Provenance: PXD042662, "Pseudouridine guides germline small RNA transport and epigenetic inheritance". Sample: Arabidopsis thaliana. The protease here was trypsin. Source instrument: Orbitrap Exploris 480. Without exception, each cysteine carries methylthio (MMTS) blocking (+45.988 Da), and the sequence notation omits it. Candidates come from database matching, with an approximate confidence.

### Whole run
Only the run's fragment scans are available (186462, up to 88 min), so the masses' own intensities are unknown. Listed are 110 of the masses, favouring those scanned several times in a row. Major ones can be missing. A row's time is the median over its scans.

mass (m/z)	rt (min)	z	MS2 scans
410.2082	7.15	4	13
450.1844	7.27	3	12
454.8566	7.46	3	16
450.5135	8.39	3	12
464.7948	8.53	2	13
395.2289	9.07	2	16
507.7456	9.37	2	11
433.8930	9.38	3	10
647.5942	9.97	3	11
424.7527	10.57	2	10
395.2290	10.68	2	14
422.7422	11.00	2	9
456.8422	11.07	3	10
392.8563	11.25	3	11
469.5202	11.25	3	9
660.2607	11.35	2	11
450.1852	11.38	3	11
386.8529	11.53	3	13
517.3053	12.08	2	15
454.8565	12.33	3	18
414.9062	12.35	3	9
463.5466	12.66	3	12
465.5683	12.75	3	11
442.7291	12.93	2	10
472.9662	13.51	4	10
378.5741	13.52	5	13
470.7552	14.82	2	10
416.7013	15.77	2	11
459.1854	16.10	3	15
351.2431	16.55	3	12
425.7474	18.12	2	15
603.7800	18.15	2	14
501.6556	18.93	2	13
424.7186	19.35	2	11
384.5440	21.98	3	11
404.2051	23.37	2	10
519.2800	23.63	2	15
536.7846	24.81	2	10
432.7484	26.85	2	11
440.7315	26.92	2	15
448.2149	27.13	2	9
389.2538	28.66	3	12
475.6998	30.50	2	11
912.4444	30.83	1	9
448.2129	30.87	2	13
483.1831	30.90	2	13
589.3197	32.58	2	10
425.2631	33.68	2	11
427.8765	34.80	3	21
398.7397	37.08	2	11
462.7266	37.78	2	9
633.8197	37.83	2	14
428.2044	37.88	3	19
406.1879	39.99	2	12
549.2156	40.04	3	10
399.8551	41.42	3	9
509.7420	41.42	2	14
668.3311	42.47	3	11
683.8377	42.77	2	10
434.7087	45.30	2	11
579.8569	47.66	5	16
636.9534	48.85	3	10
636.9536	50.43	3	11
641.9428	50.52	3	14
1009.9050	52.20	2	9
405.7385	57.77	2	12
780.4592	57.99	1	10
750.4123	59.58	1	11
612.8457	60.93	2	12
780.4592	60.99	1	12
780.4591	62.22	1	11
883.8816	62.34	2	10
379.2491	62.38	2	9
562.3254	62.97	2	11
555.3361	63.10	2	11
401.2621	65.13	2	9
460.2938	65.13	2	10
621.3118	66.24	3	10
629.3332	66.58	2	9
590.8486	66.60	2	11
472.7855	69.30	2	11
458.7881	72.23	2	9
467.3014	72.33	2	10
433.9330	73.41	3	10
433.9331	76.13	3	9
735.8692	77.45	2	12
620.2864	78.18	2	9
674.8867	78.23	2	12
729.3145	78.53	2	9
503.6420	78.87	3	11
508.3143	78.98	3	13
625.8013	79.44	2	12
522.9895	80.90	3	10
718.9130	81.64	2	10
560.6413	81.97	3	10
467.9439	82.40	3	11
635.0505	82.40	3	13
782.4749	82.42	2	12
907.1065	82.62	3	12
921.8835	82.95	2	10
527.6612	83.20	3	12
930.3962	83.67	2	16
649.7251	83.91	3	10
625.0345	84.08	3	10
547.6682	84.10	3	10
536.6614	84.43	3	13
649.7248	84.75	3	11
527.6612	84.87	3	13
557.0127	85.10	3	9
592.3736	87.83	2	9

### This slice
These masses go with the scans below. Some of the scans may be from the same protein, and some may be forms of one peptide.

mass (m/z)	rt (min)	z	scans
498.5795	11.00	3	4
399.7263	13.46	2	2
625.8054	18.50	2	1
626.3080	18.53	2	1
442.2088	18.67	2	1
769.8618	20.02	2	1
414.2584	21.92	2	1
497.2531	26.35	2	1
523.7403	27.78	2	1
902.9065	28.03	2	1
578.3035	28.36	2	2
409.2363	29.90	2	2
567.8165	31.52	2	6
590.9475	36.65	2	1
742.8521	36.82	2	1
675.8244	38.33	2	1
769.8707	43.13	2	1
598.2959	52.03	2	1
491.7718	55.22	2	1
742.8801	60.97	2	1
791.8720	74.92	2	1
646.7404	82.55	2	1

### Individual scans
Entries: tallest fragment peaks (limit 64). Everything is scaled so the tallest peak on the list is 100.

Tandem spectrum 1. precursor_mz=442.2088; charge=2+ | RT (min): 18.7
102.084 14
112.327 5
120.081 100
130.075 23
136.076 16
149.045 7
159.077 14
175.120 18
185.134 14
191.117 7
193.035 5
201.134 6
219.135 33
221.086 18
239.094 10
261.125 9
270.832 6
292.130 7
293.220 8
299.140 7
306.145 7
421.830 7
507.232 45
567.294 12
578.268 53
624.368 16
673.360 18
Assignments: imm F 120.081, b2 159.077, y1 175.120, b3 306.145, y5 507.232, y6 578.268
Possible identities: {"TGFAGSMGR": "near certain"}
From: Lectin-like protein At1g53070 (At1g53070, Q9LNN2)

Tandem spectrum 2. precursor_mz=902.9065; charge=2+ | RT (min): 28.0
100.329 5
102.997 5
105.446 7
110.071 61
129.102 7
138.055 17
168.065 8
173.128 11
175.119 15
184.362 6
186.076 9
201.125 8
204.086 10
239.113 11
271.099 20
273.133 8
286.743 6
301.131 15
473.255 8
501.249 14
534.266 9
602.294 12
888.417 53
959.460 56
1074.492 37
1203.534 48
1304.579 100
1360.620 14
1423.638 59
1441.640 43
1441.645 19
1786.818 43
Assignments: imm H 110.071, a2 173.128, y1 175.119, b2 201.125, internal HT 239.113, internal YH-CO 273.133, internal YH 301.131, a4 473.255, b4 501.249, y4 534.266, b5 602.294, y7 888.417, y8 959.460, y9 1074.492, y10 1203.534, y11 1304.579, y12-H2O 1423.638, y12 1441.640
Possible identities: {"SLYHTEDAPQEMVER": "very likely"}
From: Eukaryotic translation initiation factor 3 subunit E (TIF3E1, Q9C5Z3)

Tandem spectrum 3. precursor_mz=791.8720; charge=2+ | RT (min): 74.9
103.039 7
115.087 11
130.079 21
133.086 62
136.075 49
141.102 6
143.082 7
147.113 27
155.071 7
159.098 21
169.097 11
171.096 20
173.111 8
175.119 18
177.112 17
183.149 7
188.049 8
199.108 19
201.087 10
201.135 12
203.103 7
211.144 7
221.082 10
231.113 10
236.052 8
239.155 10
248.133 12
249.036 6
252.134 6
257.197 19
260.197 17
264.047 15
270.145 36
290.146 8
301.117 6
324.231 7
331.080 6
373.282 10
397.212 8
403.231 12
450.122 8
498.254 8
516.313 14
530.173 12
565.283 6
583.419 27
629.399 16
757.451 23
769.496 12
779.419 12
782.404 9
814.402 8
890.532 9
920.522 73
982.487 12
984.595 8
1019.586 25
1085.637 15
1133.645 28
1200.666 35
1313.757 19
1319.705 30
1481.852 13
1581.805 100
Assignments: imm Y 136.075, y1 175.119, a2 236.052, b2 264.047, y2 290.146, internal GEN 301.117, y3 403.231, y4 516.313, y5 629.399, y6 757.451, y7 920.522, y8 1019.586, y9 1133.645, y11 1319.705
Possible identities: {"NCGENVYQLIIDR": "near certain"}
From: TOM1-like protein 4 (TOL4, Q6NQK0)

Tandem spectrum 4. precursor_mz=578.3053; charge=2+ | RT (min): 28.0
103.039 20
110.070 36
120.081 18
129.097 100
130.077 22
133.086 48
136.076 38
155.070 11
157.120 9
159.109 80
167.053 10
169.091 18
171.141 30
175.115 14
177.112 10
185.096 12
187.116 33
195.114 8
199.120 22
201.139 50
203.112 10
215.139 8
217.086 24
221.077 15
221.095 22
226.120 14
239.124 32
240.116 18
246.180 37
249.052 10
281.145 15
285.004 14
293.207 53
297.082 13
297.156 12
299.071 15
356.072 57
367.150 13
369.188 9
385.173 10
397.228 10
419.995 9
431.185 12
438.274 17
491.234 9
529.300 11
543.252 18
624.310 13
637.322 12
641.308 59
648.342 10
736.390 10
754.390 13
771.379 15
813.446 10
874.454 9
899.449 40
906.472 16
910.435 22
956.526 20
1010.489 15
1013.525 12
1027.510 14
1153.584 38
Assignments: imm F 120.081, imm Y 136.076, y2 246.180, y5 637.322, b5 648.342, y6 736.390, y7 899.449, b7 910.435, y8-NH3 1010.489, y8 1027.510
Possible identities: {"KQYVEFDVK": "near certain"}
From: Reticulon-like protein B3 (RTNLB3, Q9SH59)

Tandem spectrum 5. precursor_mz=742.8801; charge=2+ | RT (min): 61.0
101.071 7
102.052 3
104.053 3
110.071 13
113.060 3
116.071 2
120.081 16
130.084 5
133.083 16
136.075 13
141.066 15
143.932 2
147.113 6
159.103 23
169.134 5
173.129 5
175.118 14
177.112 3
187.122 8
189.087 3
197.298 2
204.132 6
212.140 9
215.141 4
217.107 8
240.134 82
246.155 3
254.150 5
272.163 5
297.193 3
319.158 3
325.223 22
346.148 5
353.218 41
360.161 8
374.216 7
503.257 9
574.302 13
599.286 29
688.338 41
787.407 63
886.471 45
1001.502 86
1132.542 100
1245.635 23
Assignments: imm Q 101.071, imm M 104.053, b2 141.066, y1 175.118, a3 212.140, b3 240.134, y2 246.155, a4 325.223, b4 353.218, internal IMD 360.161, y3 374.216, y4 503.257, b6 599.286, y6 688.338, y7 787.407, y8 886.471, y9 1001.502, y10 1132.542, y11 1245.635
Possible identities: {"(+26)-GGVIMDVVNAEQAR": "very likely"}
From: Pyridoxal 5'-phosphate synthase subunit PDX1.1 (PDX11, O80448) (or a close relative)

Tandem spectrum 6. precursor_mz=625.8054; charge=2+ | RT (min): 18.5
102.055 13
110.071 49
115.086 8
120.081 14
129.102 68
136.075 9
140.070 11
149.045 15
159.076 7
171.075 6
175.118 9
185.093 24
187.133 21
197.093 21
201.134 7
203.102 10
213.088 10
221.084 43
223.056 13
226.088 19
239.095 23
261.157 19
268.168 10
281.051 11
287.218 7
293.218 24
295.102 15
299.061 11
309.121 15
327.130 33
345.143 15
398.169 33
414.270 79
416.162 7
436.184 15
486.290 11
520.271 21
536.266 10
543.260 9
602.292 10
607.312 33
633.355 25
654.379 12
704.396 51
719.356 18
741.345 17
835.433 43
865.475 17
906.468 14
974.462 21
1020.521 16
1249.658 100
Assignments: a1 102.055, y1-H2O 129.102, a2 203.102, b2-H2O 213.088, y2 261.157, b3-H2O 327.130, b3 345.143, b4-H2O 398.169, y5 520.271, y6 633.355, y7 704.396, y8 835.433, y9 906.468, y10 1020.521
Possible identities: {"ETNAMALSTANK": "near certain"}
From: Pyridoxine/pyridoxamine 5'-phosphate oxidase 1, chloroplastic (PPOX1, Q9LTX3)

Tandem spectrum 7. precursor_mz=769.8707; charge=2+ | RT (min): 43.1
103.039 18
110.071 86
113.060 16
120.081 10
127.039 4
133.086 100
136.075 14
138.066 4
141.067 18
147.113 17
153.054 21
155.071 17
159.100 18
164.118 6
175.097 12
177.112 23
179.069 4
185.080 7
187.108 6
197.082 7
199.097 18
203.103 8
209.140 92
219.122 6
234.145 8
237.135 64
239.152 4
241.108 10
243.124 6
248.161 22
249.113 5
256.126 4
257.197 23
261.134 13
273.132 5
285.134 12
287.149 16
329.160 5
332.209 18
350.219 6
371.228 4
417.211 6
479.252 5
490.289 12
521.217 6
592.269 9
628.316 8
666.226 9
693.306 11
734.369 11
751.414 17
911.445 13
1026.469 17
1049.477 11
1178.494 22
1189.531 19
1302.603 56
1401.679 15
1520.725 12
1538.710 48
Assignments: imm H 110.071, imm Y 136.075, y1 147.113, a2 209.140, b2-H2O 219.122, b2 237.135, y2 248.161, b3-H2O 332.209, b3 350.219, y4 490.289, b5 628.316, y7 911.445, y8 1026.469, b9 1178.494, y9 1189.531, y10 1302.603, y11 1401.679
Possible identities: {"HVLYDEYEELTK": "near certain"}
From: Pyridoxine/pyridoxamine 5'-phosphate oxidase 1, chloroplastic (PPOX1, Q9LTX3)

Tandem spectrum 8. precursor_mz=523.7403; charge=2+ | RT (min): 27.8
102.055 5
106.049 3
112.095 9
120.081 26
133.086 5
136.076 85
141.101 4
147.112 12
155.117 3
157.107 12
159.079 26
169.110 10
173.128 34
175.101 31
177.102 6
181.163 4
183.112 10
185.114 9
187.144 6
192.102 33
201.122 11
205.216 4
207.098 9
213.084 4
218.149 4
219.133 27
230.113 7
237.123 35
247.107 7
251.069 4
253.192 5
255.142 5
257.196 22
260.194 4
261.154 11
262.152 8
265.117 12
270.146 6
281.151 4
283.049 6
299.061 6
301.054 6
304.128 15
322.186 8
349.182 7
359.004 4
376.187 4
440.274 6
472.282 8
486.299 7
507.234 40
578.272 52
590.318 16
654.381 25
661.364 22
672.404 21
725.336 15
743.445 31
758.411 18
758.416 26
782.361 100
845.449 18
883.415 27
Assignments: imm F 120.081, imm Y 136.076, y1-H2O 157.107, a2 237.123, b2-H2O 247.107, b2 265.117, b3-H2O 304.128, y5 507.234, y6 578.272, y7 725.336, y8 782.361, y9 883.415
Possible identities: {"YTGFAGSMGR": "near certain"}
From: Lectin-like protein At1g53070 (At1g53070, Q9LNN2)

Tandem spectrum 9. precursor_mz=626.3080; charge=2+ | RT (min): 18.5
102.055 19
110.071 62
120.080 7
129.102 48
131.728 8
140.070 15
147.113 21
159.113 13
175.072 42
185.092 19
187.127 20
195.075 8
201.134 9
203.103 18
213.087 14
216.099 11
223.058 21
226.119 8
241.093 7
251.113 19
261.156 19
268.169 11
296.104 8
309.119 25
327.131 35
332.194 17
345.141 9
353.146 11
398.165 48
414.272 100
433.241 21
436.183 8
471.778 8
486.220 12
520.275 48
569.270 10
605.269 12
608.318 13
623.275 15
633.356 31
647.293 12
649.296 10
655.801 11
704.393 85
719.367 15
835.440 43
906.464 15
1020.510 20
Assignments: a1 102.055, y1-H2O 129.102, y1 147.113, a2 203.103, b2-H2O 213.087, internal TN 216.099, y2 261.156, b3-H2O 327.131, y3 332.194, b3 345.141, b4-H2O 398.165, y4 433.241, y5 520.275, y6 633.356, y7 704.393, y8 835.440, y9 906.464, y10 1020.510
Possible identities: {"ETNAMALSTANK via the M+1 peak": "near certain"}
From: Pyridoxine/pyridoxamine 5'-phosphate oxidase 1, chloroplastic (PPOX1, Q9LTX3)

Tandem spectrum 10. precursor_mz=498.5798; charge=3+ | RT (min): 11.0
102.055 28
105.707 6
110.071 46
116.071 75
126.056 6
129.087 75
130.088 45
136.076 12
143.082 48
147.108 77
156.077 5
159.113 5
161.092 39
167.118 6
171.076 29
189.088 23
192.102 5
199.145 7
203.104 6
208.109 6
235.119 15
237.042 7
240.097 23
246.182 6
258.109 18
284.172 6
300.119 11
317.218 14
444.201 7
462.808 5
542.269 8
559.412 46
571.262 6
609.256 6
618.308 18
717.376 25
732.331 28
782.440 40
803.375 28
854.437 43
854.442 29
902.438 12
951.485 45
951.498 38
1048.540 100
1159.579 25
Assignments: imm E 102.055, imm H 110.071, y1-NH3 130.088, y3(2+) 159.113, a2 161.092, b2-H2O 171.076, b2 189.088, internal PH 235.119, internal EQ-H2O 240.097, y2 246.182, internal EQ 258.109, b3-H2O 300.119, y3 317.218, y6 618.308, y7 717.376, y8 854.437, y9 951.485, y10 1048.540, y11-NH3 1159.579
Possible identities: {"STEQPPHVEGDAVK": "near certain"}
From: Chloroplast stem-loop binding protein of 41 kDa a, chloroplastic (CSP41A, Q9LYA9)

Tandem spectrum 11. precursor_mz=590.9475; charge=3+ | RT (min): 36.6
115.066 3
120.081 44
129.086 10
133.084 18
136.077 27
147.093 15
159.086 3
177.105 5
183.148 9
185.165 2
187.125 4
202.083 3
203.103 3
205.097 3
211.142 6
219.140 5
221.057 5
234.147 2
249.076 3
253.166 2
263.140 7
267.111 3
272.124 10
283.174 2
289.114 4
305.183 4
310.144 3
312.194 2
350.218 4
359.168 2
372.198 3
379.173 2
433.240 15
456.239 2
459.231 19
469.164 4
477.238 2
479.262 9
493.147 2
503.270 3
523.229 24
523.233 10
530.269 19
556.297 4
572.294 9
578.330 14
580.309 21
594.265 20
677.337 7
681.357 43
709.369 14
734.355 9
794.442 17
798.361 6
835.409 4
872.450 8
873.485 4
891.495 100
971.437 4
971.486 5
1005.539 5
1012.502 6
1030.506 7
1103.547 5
Assignments: imm F 120.081, imm Y 136.077, a2 185.165, b3 350.218, y3 379.173, y5-CH4SO 459.231, b4 479.262, y5 523.229, y6-CH4SO 530.269, b5 578.330, y6 594.265, y7-CH4SO 677.337, b6 709.369, y8-CH4SO 734.355, y8 798.361, y9-CH4SO 835.409, b9-H2O 1012.502, b9 1030.506
Possible identities: {"VIHEVMYTGFAGSM(ox)GR": "near certain"}
From: Lectin-like protein At1g53070 (At1g53070, Q9LNN2)

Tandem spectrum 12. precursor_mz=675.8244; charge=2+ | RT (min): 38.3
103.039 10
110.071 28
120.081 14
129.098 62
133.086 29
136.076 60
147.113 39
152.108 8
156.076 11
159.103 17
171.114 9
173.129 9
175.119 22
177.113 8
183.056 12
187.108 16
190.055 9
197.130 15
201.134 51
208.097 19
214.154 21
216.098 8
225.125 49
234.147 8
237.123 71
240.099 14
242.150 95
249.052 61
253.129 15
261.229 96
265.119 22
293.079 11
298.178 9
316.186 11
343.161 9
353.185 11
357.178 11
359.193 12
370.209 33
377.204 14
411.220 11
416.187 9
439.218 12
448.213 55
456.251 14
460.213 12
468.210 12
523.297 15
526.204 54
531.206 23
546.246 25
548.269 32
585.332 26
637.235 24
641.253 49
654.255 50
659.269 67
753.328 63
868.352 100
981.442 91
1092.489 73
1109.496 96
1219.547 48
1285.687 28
Assignments: y1 147.113, a2 214.154, b2-NH3 225.125, b2 242.150, internal DVQ 343.161, b3-NH3 353.185, internal QLD 357.178, y3-H2O 359.193, b3 370.209, y3 377.204, y4 526.204, y9-H2O(2+) 546.246, y5-NH3 637.235, y5 654.255, y6 753.328, y7 868.352, y8 981.442, y9 1109.496, y10-H2O 1219.547
Possible identities: {"LQQLDVQCETK": "near certain"}
From: Hypersensitive-induced response protein 3 (HIR3, Q9SRH6)

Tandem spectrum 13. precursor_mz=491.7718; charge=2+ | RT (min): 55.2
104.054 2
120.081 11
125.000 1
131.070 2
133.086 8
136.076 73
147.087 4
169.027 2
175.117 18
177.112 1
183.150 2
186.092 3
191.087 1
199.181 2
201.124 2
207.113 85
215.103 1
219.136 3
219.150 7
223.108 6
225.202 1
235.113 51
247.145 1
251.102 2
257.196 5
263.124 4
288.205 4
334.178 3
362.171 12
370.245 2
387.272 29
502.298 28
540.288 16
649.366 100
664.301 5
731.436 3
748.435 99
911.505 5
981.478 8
Assignments: imm F 120.081, imm Y 136.076, y1 175.117, a2 207.113, internal DV 215.103, internal VF-CO 219.150, internal VF 247.145, y2 288.205, b3 334.178, internal VFD 362.171, y3-NH3 370.245, y3 387.272, y4 502.298, y5 649.366, y6 748.435, y7 911.505
Possible identities: {"AYVFDVIR": "near certain"}
From: Hypersensitive-induced response protein 3 (HIR3, Q9SRH6) (or a close relative)

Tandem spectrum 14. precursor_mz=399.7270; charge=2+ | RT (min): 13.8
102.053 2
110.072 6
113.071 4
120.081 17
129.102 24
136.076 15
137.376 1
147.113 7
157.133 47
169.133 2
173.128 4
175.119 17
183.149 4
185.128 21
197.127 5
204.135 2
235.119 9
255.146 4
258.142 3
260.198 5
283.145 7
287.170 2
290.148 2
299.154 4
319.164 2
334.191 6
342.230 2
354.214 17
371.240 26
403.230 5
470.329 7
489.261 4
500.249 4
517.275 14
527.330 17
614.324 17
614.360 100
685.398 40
Assignments: a2 157.133, y1 175.119, b2 185.128, y2 290.148, y5-NH3(2+) 299.154, y3 403.230, y4-NH3 500.249, y4 517.275, y5 614.324
Possible identities: {"IAPNLDR": "near certain"}
From: Eukaryotic translation initiation factor 3 subunit E (TIF3E1, Q9C5Z3)

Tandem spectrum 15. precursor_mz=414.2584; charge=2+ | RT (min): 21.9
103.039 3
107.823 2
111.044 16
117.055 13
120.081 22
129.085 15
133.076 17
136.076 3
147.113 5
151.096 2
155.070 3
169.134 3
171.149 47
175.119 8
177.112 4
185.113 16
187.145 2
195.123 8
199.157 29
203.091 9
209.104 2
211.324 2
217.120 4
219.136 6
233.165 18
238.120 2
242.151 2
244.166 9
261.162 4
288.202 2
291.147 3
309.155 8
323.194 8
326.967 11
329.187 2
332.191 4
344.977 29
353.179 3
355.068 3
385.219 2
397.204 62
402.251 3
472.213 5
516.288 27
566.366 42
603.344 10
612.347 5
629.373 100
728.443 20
Assignments: a2 171.149, y1 175.119, y2 288.202, y3-NH3 385.219, y3 402.251, y4 516.288, y5-NH3 612.347, y5 629.373, y6 728.443
Possible identities: {"VVINNLR": "near certain"}
From: Peroxidase 12 (PER12, Q96520)

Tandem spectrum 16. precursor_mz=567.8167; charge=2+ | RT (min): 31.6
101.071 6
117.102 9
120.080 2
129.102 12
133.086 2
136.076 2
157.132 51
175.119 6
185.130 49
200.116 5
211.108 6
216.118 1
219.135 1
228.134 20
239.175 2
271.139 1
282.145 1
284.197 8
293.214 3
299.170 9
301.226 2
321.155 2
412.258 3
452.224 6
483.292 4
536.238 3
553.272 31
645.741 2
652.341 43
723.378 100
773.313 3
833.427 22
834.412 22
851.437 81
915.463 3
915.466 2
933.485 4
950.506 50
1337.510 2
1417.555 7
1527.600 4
Assignments: imm Q 101.071, imm Y 136.076, a2 157.132, y1 175.119, b2 185.130, internal VQ 228.134, b3 284.197, internal VQA 299.170, y2-NH3 321.155, b4 412.258, y3 452.224, b5 483.292, y4 553.272, y5 652.341, y6 723.378, y7-H2O 833.427, y7-NH3 834.412, y7 851.437, y8-NH3 933.485, y8 950.506
Possible identities: {"AIVQAVTNYR": "near certain"}
From: Pyridoxal 5'-phosphate synthase subunit PDX1.1 (PDX11, O80448)

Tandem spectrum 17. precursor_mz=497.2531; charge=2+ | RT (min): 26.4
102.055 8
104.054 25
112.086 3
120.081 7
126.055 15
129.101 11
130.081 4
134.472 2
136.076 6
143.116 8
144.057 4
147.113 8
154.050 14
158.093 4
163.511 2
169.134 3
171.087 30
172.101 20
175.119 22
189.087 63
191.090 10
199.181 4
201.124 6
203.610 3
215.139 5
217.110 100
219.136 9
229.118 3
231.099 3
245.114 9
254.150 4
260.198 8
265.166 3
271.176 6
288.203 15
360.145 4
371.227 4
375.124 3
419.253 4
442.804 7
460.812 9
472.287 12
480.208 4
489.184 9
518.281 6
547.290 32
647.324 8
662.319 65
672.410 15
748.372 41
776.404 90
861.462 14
Assignments: imm E 102.055, imm M 104.054, y1-H2O 129.101, y1 147.113, y2 260.198, y3-H2O 371.227, y4 518.281, y5 647.324, y6 748.372, y7 861.462
Possible identities: {"MLTEEELK via the M+1 peak": "very likely"}
From: DNA-directed RNA polymerases II and IV subunit 5A (NRPB5A, O81098)

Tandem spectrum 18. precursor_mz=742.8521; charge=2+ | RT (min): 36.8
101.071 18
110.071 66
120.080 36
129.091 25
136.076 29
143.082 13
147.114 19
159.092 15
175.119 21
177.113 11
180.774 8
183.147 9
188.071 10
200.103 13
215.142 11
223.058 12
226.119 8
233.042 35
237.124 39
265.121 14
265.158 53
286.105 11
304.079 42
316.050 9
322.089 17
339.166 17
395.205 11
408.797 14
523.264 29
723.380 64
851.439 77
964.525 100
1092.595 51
Assignments: imm Q 101.071, imm Y 136.076, internal AA 143.082, y1 175.119, internal AQ 200.103, a2 223.058, b2-H2O 233.042, b3-H2O 304.079, b3 322.089, y3 395.205, y4 523.264, y6 723.380, y7 851.439, y8 964.525
Possible identities: {"CTAAQLQTVQGYR": "near certain"}
From: Pectin acetylesterase 11 (PAE11, Q9FH82)

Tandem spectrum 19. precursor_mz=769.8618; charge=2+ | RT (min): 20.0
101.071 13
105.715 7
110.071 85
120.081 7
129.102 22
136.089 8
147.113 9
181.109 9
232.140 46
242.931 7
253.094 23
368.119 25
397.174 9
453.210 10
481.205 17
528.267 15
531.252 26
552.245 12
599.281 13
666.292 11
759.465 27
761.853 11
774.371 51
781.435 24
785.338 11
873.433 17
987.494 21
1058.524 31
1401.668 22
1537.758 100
Assignments: imm H 110.071, y2 232.140, b2 253.094, b3 368.119, a4 453.210, b4 481.205, y5 531.252, b5 552.245, b6 666.292, y8 774.371, y9 873.433, y10 987.494, y11 1058.524, y14 1401.668
Possible identities: {"HDDIANVGSVPSN(deam)GR": "near certain"}
From: TOM1-like protein 4 (TOL4, Q6NQK0)

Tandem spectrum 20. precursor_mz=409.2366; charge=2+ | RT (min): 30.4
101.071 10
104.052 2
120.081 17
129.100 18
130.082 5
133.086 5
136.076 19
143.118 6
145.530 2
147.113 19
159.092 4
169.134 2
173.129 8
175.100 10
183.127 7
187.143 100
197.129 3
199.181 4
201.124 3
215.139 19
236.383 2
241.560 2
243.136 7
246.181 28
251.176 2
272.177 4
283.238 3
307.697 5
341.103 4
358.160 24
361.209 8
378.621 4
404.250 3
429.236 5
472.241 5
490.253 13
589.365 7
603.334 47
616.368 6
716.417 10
Assignments: y1 147.113, a2 187.143, b2-H2O 197.129, b2 215.139, internal LE 243.136, y2 246.181, internal LED 358.160, y3 361.209, y4-H2O 472.241, y4 490.253, y5 603.334, y6 716.417
Possible identities: {"TLLEDVK": "near certain"}
From: Serine--glyoxylate aminotransferase (AGT1, Q56YA5)

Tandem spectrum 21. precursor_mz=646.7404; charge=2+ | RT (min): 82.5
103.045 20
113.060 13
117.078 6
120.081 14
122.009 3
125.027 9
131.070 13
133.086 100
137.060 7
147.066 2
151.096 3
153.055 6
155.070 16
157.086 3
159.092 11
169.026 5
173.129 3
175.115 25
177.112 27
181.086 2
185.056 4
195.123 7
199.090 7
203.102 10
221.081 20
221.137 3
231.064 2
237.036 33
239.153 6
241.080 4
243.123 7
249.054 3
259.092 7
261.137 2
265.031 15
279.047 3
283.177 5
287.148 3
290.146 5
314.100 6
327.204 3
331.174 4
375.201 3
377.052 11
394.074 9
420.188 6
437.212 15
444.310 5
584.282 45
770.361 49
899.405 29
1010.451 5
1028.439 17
Assignments: imm F 120.081, imm W 159.092, a2 237.036, b2 265.031, y2 290.146, b3 394.074, y3-NH3 420.188, y3 437.212, y4 584.282, y5 770.361, y6 899.405, y7 1028.439
Possible identities: {"DCEEWFFDR": "near certain"}
From: Chloroplast stem-loop binding protein of 41 kDa a, chloroplastic (CSP41A, Q9LYA9)

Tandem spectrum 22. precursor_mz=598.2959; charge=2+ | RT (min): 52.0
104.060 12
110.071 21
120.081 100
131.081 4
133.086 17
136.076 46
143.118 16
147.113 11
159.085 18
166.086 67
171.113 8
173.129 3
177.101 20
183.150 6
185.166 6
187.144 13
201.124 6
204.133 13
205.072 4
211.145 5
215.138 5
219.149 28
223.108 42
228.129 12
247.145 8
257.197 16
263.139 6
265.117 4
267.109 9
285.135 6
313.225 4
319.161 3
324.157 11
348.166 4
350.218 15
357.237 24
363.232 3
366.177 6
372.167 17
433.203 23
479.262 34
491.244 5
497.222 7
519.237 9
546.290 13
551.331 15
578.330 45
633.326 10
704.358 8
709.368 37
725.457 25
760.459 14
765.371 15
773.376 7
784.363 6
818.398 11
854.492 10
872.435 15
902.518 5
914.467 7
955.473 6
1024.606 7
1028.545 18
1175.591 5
Compared with scan 11, the neutral mass is about 575.24 Da lighter. The peaks in common include that scan's b3, b4, b5 and b6.
Assignments: imm H 110.071, imm F 120.081, imm Y 136.076, y1 166.086, a2 185.166, y2 223.108, internal YT 265.117, internal HE 267.109, y3 324.157, internal HEV-H2O 348.166, b3 350.218, internal HEV 366.177, b4 479.262, b5 578.330, b6 709.368, b7 872.435, b8-H2O 955.473
Possible identities: {"VIHEVMYTGF": "near certain"}
From: Lectin-like protein At1g53070 (At1g53070, Q9LNN2)

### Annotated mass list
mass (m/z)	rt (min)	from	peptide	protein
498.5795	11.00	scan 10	STEQPPHVEGDAVK	CSP41A
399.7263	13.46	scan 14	IAPNLDR	TIF3E1
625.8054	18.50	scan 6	ETNAMALSTANK	PPOX1
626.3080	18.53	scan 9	ETNAMALSTANK via the M+1 peak	PPOX1
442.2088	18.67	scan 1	TGFAGSMGR	At1g53070
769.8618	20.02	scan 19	HDDIANVGSVPSN(deam)GR	TOL4
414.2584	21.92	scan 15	VVINNLR	PER12
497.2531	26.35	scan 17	MLTEEELK via the M+1 peak	NRPB5A
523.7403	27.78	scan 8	YTGFAGSMGR	At1g53070
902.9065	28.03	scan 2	SLYHTEDAPQEMVER	TIF3E1
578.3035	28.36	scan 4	KQYVEFDVK	RTNLB3
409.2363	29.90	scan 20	TLLEDVK	AGT1
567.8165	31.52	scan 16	AIVQAVTNYR	PDX11
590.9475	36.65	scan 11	VIHEVMYTGFAGSM(ox)GR	At1g53070
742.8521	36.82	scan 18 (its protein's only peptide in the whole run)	CTAAQLQTVQGYR	PAE11 (rests on one peptide)
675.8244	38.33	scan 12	LQQLDVQCETK	HIR3
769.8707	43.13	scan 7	HVLYDEYEELTK	PPOX1
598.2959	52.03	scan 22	VIHEVMYTGF	At1g53070
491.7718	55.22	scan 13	AYVFDVIR	HIR3 (or a close relative)
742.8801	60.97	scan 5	(+26)-GGVIMDVVNAEQAR	PDX11 (or a close relative)
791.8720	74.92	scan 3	NCGENVYQLIIDR	TOL4
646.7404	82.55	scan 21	DCEEWFFDR	CSP41A

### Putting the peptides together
- Scans 1, 8, 11 and 22: 4 peptides of Lectin-like protein At1g53070 (At1g53070, Q9LNN2). These scans cover residues 243-258 of its 272 residues.
- Scans 2 and 14: 2 peptides of Eukaryotic translation initiation factor 3 subunit E (TIF3E1, Q9C5Z3). These scans cover residues 14-20 and 64-78 of its 441 residues.
- Scans 3 and 19: 2 peptides of TOM1-like protein 4 (TOL4, Q6NQK0). These scans cover residues 71-83 and 255-269 of its 446 residues.
- Scans 5 and 16: 2 peptides of Pyridoxal 5'-phosphate synthase subunit PDX1.1 (PDX11, O80448). These scans cover residues 36-49 and 267-276 of its 309 residues. 1 of the peptides could also come from a close relative.
- Scans 6, 7 and 9: 2 peptides of Pyridoxine/pyridoxamine 5'-phosphate oxidase 1, chloroplastic (PPOX1, Q9LTX3). These scans cover residues 356-367 and 461-472 of its 530 residues.
- Scans 10 and 21: 2 peptides of Chloroplast stem-loop binding protein of 41 kDa a, chloroplastic (CSP41A, Q9LYA9). These scans cover residues 198-211 and 246-254 of its 406 residues.
- Scans 12 and 13: 2 peptides of Hypersensitive-induced response protein 3 (HIR3, Q9SRH6). These scans cover residues 51-61 and 99-106 of its 285 residues. 1 of the peptides could also come from a close relative.